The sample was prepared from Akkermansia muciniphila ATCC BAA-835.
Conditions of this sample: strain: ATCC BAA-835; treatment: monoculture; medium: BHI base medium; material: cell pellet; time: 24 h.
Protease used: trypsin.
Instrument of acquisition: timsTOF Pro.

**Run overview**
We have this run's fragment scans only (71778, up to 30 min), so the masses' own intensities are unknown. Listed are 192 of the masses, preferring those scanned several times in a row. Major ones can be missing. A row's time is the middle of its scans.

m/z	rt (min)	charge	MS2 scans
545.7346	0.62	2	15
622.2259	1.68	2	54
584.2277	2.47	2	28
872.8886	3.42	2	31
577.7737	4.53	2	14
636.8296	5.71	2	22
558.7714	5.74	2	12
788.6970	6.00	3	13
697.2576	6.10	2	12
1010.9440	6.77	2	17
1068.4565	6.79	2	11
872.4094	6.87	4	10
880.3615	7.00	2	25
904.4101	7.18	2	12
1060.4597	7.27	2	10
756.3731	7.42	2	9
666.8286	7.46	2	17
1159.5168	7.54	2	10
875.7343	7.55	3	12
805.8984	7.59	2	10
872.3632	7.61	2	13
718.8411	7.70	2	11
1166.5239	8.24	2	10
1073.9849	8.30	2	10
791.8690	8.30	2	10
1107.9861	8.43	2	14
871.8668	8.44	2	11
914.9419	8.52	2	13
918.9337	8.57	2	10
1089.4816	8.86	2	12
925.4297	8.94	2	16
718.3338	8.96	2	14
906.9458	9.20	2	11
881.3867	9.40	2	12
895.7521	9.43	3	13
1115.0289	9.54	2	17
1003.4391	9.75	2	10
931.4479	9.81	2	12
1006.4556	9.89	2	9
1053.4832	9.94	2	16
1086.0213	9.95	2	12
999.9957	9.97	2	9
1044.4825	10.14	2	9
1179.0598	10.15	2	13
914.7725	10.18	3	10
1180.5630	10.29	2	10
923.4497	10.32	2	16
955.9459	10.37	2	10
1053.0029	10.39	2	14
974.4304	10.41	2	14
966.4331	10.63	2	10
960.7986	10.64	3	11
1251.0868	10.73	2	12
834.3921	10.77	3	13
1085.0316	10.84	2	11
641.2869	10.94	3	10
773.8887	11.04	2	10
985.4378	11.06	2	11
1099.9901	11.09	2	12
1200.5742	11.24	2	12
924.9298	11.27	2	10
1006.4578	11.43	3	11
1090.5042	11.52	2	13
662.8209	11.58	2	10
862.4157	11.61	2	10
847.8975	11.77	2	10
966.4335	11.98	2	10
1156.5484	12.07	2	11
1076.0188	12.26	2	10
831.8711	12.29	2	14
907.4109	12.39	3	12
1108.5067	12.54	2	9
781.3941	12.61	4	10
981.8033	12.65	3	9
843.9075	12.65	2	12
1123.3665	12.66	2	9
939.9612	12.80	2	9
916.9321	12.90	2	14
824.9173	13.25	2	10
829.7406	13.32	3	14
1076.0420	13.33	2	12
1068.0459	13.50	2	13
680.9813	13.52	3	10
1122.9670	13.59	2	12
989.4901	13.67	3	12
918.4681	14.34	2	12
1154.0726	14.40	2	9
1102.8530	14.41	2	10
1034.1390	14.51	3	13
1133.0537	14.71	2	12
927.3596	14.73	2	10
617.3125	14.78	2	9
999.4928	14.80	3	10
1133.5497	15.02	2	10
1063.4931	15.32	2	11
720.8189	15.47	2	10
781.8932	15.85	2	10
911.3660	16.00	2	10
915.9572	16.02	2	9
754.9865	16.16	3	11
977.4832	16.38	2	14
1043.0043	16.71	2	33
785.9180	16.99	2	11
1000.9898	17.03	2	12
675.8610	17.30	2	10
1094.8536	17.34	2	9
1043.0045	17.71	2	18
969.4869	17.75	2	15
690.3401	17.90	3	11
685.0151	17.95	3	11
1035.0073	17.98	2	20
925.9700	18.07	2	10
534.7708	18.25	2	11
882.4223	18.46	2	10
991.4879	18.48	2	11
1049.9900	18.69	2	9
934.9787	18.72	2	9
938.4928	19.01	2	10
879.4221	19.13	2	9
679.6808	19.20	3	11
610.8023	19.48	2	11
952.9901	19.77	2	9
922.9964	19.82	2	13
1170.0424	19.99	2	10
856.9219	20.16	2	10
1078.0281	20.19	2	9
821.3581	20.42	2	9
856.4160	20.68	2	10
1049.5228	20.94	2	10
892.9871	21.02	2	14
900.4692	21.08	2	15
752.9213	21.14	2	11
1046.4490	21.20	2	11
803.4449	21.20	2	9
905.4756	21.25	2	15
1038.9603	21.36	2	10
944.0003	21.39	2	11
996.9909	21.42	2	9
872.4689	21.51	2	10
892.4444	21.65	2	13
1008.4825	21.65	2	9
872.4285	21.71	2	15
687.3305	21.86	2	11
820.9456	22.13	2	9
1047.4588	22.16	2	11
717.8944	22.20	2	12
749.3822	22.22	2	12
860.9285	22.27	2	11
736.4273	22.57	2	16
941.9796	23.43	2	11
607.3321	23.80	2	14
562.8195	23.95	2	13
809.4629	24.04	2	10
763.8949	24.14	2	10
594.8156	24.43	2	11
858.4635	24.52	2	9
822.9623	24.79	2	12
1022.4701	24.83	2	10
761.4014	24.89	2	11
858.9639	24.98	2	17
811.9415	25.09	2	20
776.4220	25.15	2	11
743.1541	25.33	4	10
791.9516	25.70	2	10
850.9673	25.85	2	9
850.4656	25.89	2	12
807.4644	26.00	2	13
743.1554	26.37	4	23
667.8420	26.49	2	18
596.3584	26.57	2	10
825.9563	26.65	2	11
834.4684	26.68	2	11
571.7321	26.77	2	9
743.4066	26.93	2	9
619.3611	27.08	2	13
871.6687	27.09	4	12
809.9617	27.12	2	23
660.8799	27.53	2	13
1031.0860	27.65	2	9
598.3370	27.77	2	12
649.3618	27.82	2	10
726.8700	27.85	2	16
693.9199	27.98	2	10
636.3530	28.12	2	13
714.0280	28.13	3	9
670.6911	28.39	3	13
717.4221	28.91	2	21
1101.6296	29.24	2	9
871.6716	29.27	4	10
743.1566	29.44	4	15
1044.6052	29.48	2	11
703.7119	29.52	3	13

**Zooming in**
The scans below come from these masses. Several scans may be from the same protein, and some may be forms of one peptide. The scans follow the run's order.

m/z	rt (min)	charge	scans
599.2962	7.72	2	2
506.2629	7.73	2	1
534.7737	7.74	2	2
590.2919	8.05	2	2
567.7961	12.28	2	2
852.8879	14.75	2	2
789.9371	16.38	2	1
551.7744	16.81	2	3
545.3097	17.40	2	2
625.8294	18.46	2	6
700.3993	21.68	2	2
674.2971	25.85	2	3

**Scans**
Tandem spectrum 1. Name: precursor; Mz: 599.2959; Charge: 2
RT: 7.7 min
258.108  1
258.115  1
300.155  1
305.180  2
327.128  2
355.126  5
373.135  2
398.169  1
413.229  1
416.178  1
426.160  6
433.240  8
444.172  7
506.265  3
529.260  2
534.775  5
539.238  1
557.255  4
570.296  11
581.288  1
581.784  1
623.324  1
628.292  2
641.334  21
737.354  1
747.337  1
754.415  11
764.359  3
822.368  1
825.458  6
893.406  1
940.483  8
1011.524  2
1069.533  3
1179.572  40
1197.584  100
What it could be: {"EGADAIAHGATGK": 0.99}
Protein: Argininosuccinate synthase (argG, B2UP27)
Ion assignments: 258.108 b3, 300.155 internal DAI, 305.180 y3, 355.126 b4-H2O, 373.135 b4, 413.229 y9^2, 416.178 a5, 426.160 b5-H2O, 433.240 y5, 444.172 b5, 506.265 y11^2, 529.260 a6, 534.775 y12^2, 539.238 b6-H2O, 557.255 b6, 570.296 y6, 623.324 y7-H2O, 628.292 b7, 641.334 y7, 747.337 b8-H2O, 754.415 y8, 822.368 b9, 825.458 y9, 893.406 b10, 940.483 y10, 1011.524 y11, 1197.584 precursor

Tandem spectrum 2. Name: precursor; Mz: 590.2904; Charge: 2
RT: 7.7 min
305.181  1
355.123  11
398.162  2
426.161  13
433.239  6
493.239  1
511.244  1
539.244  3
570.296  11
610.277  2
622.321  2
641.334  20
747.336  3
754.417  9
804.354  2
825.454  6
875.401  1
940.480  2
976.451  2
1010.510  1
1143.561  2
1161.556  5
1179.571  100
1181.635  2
Against scan 1, the neutral mass is about 18.01 Da lighter. The peaks in common include scan 1's y3, y5, y6, y7, y8, y9 and y10. Moved by the same mass: scan 1's b4 to 355.123, b5 to 426.161, b6 to 539.244, b7 to 610.277, b9 to 804.354.
What it could be: {"(pyro)-EGADAIAHGATGK": 0.75, "another sequence or form": 0.25}
Protein: Argininosuccinate synthase (argG, B2UP27), if the peptide is right
Ion assignments: 305.181 y3, 355.123 b4, 398.162 a5, 426.161 b5, 433.239 y5, 539.244 b6, 570.296 y6, 610.277 b7, 641.334 y7, 747.336 b8, 754.417 y8, 804.354 b9, 825.454 y9, 875.401 b10, 940.480 y10, 976.451 b11, 1179.571 precursor

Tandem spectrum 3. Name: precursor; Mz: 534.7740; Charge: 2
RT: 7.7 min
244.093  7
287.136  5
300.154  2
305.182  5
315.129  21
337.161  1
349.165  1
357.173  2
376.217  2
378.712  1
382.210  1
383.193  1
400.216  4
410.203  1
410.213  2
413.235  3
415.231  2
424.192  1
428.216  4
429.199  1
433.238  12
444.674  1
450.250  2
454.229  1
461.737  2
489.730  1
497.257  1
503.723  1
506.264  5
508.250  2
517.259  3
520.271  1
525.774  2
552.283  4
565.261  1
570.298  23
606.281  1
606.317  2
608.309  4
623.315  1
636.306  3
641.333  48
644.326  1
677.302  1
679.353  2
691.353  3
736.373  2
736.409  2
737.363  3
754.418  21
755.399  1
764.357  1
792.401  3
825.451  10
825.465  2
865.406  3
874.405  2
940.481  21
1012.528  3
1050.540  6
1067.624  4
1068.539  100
Compared with scan 1, this peptide measures about 129.04 Da lighter. The peaks in common include that scan's y5, y6, y7, y8, y9, y9^2, y10 and y11^2. Moved by the same mass: that scan's b4 to 244.093 (b3 here), b5 to 315.129 (b4 here), b6 to 428.216 (b5 here), b10 to 764.357 (b9 here).
What it could be: {"GADAIAHGATGK": 0.99}
Protein: Argininosuccinate synthase (argG, B2UP27)
Ion assignments: 244.093 b3, 287.136 a4, 300.154 internal DAI, 305.182 y3, 315.129 b4, 337.161 internal AHGA, 376.217 y4, 400.216 a5, 410.203 b5-H2O, 413.235 y9^2, 415.231 y5-H2O, 428.216 b5, 433.238 y5, 461.737 y10-H2O^2, 497.257 y11-H2O^2, 506.264 y11^2, 525.774 precursor-H2O^2, 552.283 y6-H2O, 570.298 y6, 608.309 a7, 623.315 y7-H2O, 636.306 b7, 641.333 y7, 736.373 a9, 736.409 y8-H2O, 754.418 y8, 764.357 b9, 825.451 y9, 865.406 b10, 940.481 y10, 1068.539 precursor

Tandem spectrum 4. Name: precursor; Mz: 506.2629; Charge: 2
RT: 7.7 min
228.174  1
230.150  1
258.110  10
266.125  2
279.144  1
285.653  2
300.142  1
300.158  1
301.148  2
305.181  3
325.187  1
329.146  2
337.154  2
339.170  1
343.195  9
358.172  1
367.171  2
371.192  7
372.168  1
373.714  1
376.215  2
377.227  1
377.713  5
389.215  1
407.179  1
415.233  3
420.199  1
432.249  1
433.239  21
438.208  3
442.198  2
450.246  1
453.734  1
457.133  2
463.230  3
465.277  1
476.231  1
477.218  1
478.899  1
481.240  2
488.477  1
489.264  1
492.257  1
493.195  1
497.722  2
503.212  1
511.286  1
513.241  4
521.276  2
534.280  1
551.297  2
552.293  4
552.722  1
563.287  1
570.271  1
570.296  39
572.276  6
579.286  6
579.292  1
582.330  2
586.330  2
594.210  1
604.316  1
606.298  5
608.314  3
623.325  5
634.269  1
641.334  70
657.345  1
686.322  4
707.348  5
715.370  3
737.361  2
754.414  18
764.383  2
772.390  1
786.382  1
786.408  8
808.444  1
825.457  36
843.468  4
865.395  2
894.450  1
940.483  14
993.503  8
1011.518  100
Against scan 3, the neutral mass is about 57.02 Da lighter. Recurring here: scan 3's y3, y4, y5, y6, y7, y8, y9 and y10. Moved by the same mass: that scan's b4 to 258.110 (b3 here), b5 to 371.192 (b4 here), b7 to 579.286 (b6 here), b9 to 707.348 (b8 here).
What it could be: {"ADAIAHGATGK": 0.99}
Protein: Argininosuccinate synthase (argG, B2UP27)
Ion assignments: 258.110 b3, 266.125 internal AHG, 285.653 y6^2, 305.181 y3, 343.195 a4, 367.171 internal HGAT, 371.192 b4, 376.215 y4, 377.713 y8^2, 415.233 y5-H2O, 433.239 y5, 552.293 y6-H2O, 570.296 y6, 579.286 b6, 623.325 y7-H2O, 641.334 y7, 707.348 b8, 754.414 y8, 825.457 y9, 940.483 y10, 1011.518 precursor

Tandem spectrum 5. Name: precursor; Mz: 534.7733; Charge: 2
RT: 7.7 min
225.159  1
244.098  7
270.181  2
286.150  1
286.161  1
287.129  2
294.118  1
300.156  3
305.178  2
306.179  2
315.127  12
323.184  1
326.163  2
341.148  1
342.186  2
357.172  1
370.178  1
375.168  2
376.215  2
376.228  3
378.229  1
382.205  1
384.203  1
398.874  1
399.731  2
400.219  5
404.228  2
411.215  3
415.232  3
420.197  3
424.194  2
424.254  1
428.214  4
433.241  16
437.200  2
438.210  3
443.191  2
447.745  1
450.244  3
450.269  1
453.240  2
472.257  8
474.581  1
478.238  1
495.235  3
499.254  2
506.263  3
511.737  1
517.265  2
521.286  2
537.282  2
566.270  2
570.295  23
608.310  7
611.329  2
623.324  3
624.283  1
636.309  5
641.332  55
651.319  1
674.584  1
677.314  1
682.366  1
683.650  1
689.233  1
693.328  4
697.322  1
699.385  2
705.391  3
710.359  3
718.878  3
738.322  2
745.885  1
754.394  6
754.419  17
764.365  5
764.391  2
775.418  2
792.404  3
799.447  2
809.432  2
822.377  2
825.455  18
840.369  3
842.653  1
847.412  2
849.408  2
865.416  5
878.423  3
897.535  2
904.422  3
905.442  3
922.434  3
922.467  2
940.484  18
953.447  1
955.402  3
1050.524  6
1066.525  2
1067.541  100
Same precursor as scan 3 and at about the same time. Recurring here: that scan's y4, y5, y6, y7, y8, y9, y10 and y11^2.
What it could be: {"GADAIAHGATGK": 0.99}
Protein: Argininosuccinate synthase (argG, B2UP27)
Ion assignments: 244.098 b3, 300.156 internal DAI, 305.178 y3, 315.127 b4, 376.215 y4, 400.219 a5, 404.228 y9-H2O^2, 415.232 y5-H2O, 428.214 b5, 433.241 y5, 499.254 b6, 506.263 y11^2, 570.295 y6, 608.310 a7, 623.324 y7-H2O, 636.309 b7, 641.332 y7, 693.328 b8, 754.419 y8, 764.365 b9, 825.455 y9, 847.412 b10-H2O, 865.416 b10, 904.422 b11-H2O, 922.434 b11, 922.467 y10-H2O, 940.484 y10

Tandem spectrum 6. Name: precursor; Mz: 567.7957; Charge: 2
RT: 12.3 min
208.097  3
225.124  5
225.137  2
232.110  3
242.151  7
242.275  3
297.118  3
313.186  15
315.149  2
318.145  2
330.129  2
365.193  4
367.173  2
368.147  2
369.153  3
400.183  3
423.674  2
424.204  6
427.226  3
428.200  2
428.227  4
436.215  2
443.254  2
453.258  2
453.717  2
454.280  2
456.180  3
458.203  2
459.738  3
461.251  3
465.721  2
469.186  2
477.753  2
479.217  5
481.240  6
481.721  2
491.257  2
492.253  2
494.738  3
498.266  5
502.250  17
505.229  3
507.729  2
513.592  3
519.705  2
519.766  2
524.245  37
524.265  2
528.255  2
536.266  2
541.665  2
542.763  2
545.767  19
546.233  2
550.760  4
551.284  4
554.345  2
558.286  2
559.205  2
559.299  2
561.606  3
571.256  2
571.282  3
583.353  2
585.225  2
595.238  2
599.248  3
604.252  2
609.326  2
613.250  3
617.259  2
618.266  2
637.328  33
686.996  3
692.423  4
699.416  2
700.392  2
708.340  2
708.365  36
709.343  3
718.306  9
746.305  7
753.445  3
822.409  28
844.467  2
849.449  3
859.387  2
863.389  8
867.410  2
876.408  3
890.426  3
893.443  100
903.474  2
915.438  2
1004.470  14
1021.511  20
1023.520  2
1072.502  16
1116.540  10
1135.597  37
What it could be: {"IQANALYEGR": 0.99}
Protein: Argininosuccinate synthase (argG, B2UP27)
Ion assignments: 225.124 b2-NH3, 242.151 b2, 313.186 b3, 427.226 b4, 481.240 b5-NH3, 498.266 b5, 502.250 y9-H2O^2, 524.245 y4, 637.328 y5, 708.365 y6, 822.409 y7, 893.443 y8, 1004.470 y9-NH3, 1021.511 y9

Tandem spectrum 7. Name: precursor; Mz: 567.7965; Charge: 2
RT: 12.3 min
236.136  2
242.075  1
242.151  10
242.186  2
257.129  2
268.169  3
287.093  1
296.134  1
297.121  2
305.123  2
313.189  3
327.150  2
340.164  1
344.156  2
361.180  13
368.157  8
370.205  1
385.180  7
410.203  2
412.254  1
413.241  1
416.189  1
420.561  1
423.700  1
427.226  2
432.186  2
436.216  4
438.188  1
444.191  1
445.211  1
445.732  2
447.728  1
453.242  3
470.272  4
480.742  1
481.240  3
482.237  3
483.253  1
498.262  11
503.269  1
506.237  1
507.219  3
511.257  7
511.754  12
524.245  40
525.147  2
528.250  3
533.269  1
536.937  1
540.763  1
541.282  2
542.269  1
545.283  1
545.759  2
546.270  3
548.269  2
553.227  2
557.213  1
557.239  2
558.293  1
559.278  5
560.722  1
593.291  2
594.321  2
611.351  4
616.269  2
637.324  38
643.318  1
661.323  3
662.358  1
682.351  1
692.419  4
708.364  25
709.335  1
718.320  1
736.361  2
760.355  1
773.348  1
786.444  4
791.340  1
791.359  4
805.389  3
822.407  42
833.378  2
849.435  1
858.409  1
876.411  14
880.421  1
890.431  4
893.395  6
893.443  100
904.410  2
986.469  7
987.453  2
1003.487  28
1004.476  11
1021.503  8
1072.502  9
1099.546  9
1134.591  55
Same precursor as scan 6 and at about the same time. The peaks in common include scan 6's b4, b5, y4, y5, y6, y7, y8 and y9.
What it could be: {"IQANALYEGR": 0.99}
Protein: Argininosuccinate synthase (argG, B2UP27)
Ion assignments: 242.151 b2, 313.189 b3, 344.156 y3-NH3, 361.180 y3, 370.205 internal ANAL, 385.180 internal QANA, 410.203 b4-NH3, 427.226 b4, 470.272 a5, 481.240 b5-NH3, 498.262 b5, 506.237 y4-H2O, 507.219 y4-NH3, 511.257 y9^2, 524.245 y4, 559.278 precursor-NH3^2, 594.321 b6-NH3, 611.351 b6, 637.324 y5, 708.364 y6, 805.389 y7-NH3, 822.407 y7, 876.411 y8-NH3, 893.443 y8, 1003.487 y9-H2O, 1004.476 y9-NH3, 1021.503 y9, 1134.591 precursor

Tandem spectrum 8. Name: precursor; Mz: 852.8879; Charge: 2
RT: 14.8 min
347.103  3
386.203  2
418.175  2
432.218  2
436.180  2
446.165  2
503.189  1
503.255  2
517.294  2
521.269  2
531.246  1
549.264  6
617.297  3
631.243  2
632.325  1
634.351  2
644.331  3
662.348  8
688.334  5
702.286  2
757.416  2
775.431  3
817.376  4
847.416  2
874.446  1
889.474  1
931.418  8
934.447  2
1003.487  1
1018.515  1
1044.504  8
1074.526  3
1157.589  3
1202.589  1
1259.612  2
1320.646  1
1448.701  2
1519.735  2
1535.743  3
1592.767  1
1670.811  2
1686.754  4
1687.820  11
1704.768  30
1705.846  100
What it could be: {"C(cam)ADVGQAEELDGLEAK": 0.90}
Protein: Argininosuccinate synthase (argG, B2UP27)
Ion assignments: 347.103 b3, 418.175 a4, 446.165 b4, 503.189 b5, 517.294 y5, 631.243 b6, 632.325 y6, 702.286 b7, 874.446 y8, 1003.487 y9, 1074.526 y10, 1202.589 y11, 1259.612 y12, 1704.768 precursor

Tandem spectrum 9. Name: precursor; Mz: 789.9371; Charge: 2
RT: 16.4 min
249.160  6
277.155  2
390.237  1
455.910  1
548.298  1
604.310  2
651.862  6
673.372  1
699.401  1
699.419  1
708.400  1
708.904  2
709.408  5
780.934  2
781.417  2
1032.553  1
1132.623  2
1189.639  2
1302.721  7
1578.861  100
What it could be: {"YLLGTSIARPC(cam)ISK": 0.99}
Protein: Argininosuccinate synthase (argG, B2UP27)
Ion assignments: 249.160 a2, 277.155 b2, 390.237 b3, 548.298 b5, 604.310 y5, 651.862 y12^2, 673.372 b12^2, 699.401 y13-H2O^2, 708.400 y13^2, 708.904 y13^2 13C, 780.934 precursor-H2O^2, 781.417 precursor-NH3^2, 1132.623 y10, 1189.639 y11, 1302.721 y12, 1578.861 precursor

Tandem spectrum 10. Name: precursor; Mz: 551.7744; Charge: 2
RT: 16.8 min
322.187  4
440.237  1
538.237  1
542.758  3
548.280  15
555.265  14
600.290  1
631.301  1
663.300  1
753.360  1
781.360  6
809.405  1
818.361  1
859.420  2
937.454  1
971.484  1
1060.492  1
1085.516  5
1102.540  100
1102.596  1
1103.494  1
What it could be: {"PWRDPEFR": 0.75, "another sequence or form": 0.25}
Protein: Argininosuccinate synthase (argG, B2UP27), if the peptide is right
Ion assignments: 322.187 y2, 440.237 b3, 538.237 b4-NH3, 548.280 y4, 555.265 b4, 663.300 y5, 753.360 a6, 781.360 b6, 1102.540 precursor

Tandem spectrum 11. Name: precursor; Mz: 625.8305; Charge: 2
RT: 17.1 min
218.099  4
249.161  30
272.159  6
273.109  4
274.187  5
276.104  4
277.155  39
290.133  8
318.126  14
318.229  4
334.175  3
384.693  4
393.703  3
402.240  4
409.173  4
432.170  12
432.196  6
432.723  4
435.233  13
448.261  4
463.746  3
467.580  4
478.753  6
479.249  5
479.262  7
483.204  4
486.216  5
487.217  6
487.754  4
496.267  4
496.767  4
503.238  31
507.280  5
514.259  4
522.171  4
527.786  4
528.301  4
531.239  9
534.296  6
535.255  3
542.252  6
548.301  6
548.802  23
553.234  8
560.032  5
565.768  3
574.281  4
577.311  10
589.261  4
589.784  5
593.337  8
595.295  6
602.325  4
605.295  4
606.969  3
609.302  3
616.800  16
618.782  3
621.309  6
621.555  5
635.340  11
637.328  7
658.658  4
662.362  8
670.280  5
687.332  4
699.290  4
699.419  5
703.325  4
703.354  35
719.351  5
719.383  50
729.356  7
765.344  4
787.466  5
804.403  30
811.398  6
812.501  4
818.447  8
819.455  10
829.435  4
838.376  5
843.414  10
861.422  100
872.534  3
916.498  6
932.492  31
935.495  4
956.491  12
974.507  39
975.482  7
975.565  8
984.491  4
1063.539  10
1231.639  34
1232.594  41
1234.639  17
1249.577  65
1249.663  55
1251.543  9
Against scan 9, the neutral mass is about 328.21 Da lighter. Shared peaks include that scan's b2 and b5. Moved by the same mass, divided by the ion's charge: that scan's y5 to 276.104 (y2 here), y10 to 804.403 (y7 here), y11 to 861.422 (y8 here), y12 to 974.507 (y9 here), y12^2 to 487.754 (y9^2 here).
What it could be: {"YLLGTSIARPC(cam)": 0.99}
Protein: Argininosuccinate synthase (argG, B2UP27)
Ion assignments: 249.161 a2, 272.159 internal LGT, 276.104 y2, 277.155 b2, 393.703 y7-H2O^2, 432.196 y3, 478.753 y9-H2O^2, 479.249 y9-NH3^2, 486.216 y4-NH3, 487.754 y9^2, 503.238 y4, 528.301 b10-NH3^2, 548.301 b5, 635.340 b6, 703.354 y6, 804.403 y7, 819.455 b8, 843.414 y8-H2O, 861.422 y8, 956.491 y9-H2O, 974.507 y9, 975.565 b9

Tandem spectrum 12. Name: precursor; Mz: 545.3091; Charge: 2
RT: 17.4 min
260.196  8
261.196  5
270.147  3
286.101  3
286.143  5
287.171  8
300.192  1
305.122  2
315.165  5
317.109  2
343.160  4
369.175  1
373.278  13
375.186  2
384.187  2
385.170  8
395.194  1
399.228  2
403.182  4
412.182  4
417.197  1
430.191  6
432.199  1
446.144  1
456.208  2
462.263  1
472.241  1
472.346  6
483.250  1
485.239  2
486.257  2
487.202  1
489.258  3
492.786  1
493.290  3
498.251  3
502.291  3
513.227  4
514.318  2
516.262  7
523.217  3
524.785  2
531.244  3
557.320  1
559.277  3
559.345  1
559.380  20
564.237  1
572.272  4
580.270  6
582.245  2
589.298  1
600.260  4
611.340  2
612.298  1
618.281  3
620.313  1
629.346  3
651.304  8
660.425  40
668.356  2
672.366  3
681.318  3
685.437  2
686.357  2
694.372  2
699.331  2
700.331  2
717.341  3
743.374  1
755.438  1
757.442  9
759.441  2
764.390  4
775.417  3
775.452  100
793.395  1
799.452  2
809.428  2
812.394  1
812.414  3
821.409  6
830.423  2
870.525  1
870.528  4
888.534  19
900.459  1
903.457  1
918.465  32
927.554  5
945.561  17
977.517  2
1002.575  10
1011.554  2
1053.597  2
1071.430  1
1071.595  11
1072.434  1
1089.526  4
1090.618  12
What it could be: {"SGGLDTSVLLK": 0.99}
Protein: Argininosuccinate synthase (argG, B2UP27)
Ion assignments: 260.196 y2, 287.171 a4, 300.192 internal SVL, 315.165 b4, 343.160 internal GGLD, 373.278 y3, 403.182 internal DTSV, 412.182 b5-H2O, 417.197 internal LDTS, 430.191 b5, 472.346 y4, 492.786 y10-H2O^2, 513.227 b6-H2O, 531.244 b6, 559.380 y5, 600.260 b7-H2O, 618.281 b7, 660.425 y6, 699.331 b8-H2O, 717.341 b8, 757.442 y7-H2O, 775.452 y7, 812.414 b9-H2O, 830.423 b9, 870.528 y8-H2O, 888.534 y8, 927.554 y9-H2O, 945.561 y9, 1002.575 y10

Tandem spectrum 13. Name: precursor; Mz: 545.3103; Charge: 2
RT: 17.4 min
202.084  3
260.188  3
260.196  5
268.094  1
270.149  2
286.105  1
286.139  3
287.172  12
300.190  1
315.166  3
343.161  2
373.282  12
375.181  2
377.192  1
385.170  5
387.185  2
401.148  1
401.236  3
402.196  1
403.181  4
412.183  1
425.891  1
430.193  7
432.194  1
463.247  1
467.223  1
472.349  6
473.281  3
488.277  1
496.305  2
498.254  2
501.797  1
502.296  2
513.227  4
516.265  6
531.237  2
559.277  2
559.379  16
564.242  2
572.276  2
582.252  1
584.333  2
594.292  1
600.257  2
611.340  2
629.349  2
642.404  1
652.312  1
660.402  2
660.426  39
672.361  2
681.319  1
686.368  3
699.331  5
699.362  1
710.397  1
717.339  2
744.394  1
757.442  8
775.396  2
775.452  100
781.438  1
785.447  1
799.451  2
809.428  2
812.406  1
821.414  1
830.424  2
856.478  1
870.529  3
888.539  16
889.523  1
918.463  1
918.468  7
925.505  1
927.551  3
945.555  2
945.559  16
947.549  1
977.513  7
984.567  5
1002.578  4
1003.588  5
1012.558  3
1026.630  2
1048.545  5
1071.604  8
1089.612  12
Same precursor as scan 12 and at about the same time. The peaks in common include that scan's y3, y4, y5, y6, y7, y8, y9 and y10.
What it could be: {"SGGLDTSVLLK": 0.99}
Protein: Argininosuccinate synthase (argG, B2UP27)
Ion assignments: 202.084 b3, 260.196 y2, 286.139 internal GLD, 287.172 a4, 300.190 internal SVL, 315.166 b4, 343.161 internal GGLD, 373.282 y3, 387.185 internal GLDT, 401.236 internal TSVL, 402.196 a5, 403.181 internal DTSV, 412.183 b5-H2O, 430.193 b5, 472.349 y4, 473.281 y9^2, 501.797 y10^2, 513.227 b6-H2O, 531.237 b6, 559.379 y5, 600.257 b7-H2O, 660.426 y6, 699.331 b8-H2O, 717.339 b8, 757.442 y7-H2O, 775.452 y7, 812.406 b9-H2O, 830.424 b9, 870.529 y8-H2O, 888.539 y8, 925.505 b10-H2O, 927.551 y9-H2O, 945.559 y9, 984.567 y10-H2O, 1002.578 y10, 1089.612 precursor

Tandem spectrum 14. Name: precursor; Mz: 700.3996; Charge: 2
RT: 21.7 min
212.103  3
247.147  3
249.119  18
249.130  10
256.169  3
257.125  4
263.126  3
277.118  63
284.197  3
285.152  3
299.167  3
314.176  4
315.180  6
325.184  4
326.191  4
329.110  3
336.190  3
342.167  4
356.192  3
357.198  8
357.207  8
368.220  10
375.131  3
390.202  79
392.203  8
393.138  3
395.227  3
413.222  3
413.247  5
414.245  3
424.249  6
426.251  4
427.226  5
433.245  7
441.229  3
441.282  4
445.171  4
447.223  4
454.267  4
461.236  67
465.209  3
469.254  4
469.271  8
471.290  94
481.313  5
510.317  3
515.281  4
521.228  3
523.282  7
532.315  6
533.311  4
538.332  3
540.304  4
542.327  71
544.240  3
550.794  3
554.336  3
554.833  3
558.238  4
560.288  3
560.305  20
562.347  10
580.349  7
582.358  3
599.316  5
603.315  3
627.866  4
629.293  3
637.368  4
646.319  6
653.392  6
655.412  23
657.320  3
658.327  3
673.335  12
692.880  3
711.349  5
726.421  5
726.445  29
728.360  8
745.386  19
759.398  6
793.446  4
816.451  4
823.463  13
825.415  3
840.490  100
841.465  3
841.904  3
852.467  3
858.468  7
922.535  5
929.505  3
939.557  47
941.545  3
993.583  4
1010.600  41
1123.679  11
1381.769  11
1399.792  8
What it could be: {"FELAVNALAPNIK": 0.99}
Protein: Argininosuccinate synthase (argG, B2UP27)
Ion assignments: 212.103 internal PN, 249.119 a2, 277.118 b2, 284.197 internal LAV, 285.152 internal AVN, 325.184 internal PNI, 356.192 internal AVNA, 390.202 b3, 433.245 a4, 454.267 y4-NH3, 461.236 b4, 471.290 y4, 532.315 a5, 542.327 y5, 560.305 b5, 562.347 y11^2, 655.412 y6, 657.320 b6-NH3, 726.445 y7, 728.360 b7-NH3, 745.386 b7, 823.463 y8-NH3, 840.490 y8, 858.468 b8, 922.535 y9-NH3, 929.505 b9, 939.557 y9, 1010.600 y10, 1123.679 y11, 1399.792 precursor

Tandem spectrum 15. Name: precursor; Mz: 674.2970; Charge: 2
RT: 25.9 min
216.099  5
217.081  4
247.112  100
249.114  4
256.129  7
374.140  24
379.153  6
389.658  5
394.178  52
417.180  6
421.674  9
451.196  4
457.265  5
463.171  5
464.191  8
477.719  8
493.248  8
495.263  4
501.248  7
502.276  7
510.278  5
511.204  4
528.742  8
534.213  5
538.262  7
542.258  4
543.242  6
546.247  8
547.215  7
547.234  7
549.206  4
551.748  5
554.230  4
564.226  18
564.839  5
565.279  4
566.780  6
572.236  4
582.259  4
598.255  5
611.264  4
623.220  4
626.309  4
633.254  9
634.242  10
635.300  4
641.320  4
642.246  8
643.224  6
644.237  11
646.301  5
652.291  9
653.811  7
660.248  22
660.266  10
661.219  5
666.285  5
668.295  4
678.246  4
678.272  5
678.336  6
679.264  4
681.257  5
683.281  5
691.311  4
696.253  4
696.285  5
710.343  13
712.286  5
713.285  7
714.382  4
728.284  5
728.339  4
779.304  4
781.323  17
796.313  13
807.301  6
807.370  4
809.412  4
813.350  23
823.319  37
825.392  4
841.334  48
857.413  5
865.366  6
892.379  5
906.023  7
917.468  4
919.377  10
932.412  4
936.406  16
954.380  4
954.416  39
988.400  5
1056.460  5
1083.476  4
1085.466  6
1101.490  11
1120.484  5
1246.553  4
What it could be: {"EDFATNYIFPM": 0.99}
Protein: Argininosuccinate synthase (argG, B2UP27)
Ion assignments: 216.099 internal TN, 217.081 a2, 247.112 y2, 374.140 b3-H2O, 394.178 y3, 538.262 internal NYIF, 564.226 b5, 660.266 b6-H2O, 678.272 b6, 823.319 b7-H2O, 841.334 b7, 936.406 b8-H2O, 954.416 b8, 1083.476 b9-H2O, 1101.490 b9

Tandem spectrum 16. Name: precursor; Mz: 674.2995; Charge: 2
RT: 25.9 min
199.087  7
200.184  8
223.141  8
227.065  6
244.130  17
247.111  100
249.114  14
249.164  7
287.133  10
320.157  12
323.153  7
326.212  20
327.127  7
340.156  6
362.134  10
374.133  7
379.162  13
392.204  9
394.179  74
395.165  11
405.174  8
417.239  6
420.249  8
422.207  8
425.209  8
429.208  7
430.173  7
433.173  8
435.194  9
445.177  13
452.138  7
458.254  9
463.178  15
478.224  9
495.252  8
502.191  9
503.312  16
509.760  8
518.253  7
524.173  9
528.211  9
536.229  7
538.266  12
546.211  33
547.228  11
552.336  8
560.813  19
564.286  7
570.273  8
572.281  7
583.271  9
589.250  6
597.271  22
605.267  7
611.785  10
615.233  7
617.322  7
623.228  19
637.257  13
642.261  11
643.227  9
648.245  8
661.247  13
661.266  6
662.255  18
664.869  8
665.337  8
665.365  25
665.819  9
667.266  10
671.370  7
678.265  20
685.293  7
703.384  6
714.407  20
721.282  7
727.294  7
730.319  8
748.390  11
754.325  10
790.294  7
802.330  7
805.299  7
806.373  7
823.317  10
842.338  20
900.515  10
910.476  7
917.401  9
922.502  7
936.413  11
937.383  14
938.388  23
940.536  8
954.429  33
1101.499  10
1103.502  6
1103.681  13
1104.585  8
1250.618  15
The same precursor as scan 15 and at about the same time. Recurring here: that scan's b6, b8, b9, y2 and y3.
What it could be: {"EDFATNYIFPM": 0.99}
Protein: Argininosuccinate synthase (argG, B2UP27)
Ion assignments: 227.065 b2-H2O, 247.111 y2, 287.133 internal ATN, 320.157 internal FAT, 374.133 b3-H2O, 379.162 internal TNY, 394.179 y3, 445.177 b4-H2O, 463.178 b4, 538.266 internal NYIF, 546.211 b5-H2O, 661.247 b6-NH3, 678.265 b6, 823.317 b7-H2O, 936.413 b8-H2O, 937.383 b8-NH3, 954.429 b8, 1101.499 b9, 1103.502 y9

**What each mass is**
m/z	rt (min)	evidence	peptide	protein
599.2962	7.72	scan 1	EGADAIAHGATGK	argG
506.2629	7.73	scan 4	ADAIAHGATGK	argG
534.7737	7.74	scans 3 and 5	GADAIAHGATGK	argG
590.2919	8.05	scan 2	(pyro)-EGADAIAHGATGK (uncertain)	argG, if the peptide is right
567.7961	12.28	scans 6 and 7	IQANALYEGR	argG
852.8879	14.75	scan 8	C(cam)ADVGQAEELDGLEAK	argG
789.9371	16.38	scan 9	YLLGTSIARPC(cam)ISK	argG
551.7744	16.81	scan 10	PWRDPEFR (uncertain)	argG, if the peptide is right
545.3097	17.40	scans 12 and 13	SGGLDTSVLLK	argG
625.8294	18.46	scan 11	YLLGTSIARPC(cam)	argG
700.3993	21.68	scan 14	FELAVNALAPNIK	argG
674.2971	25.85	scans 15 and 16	EDFATNYIFPM	argG

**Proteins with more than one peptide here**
- Scans 1, 3, 4, 5, 6, 7, 8, 9, 11, 12, 13, 14, 15 and 16: 10 peptides of Argininosuccinate synthase (argG, B2UP27). These scans cover residues 8-18, 32-47, 63-97, 106-118 and 125-137 of its 430 residues. Scans 2 and 10 may belong here too.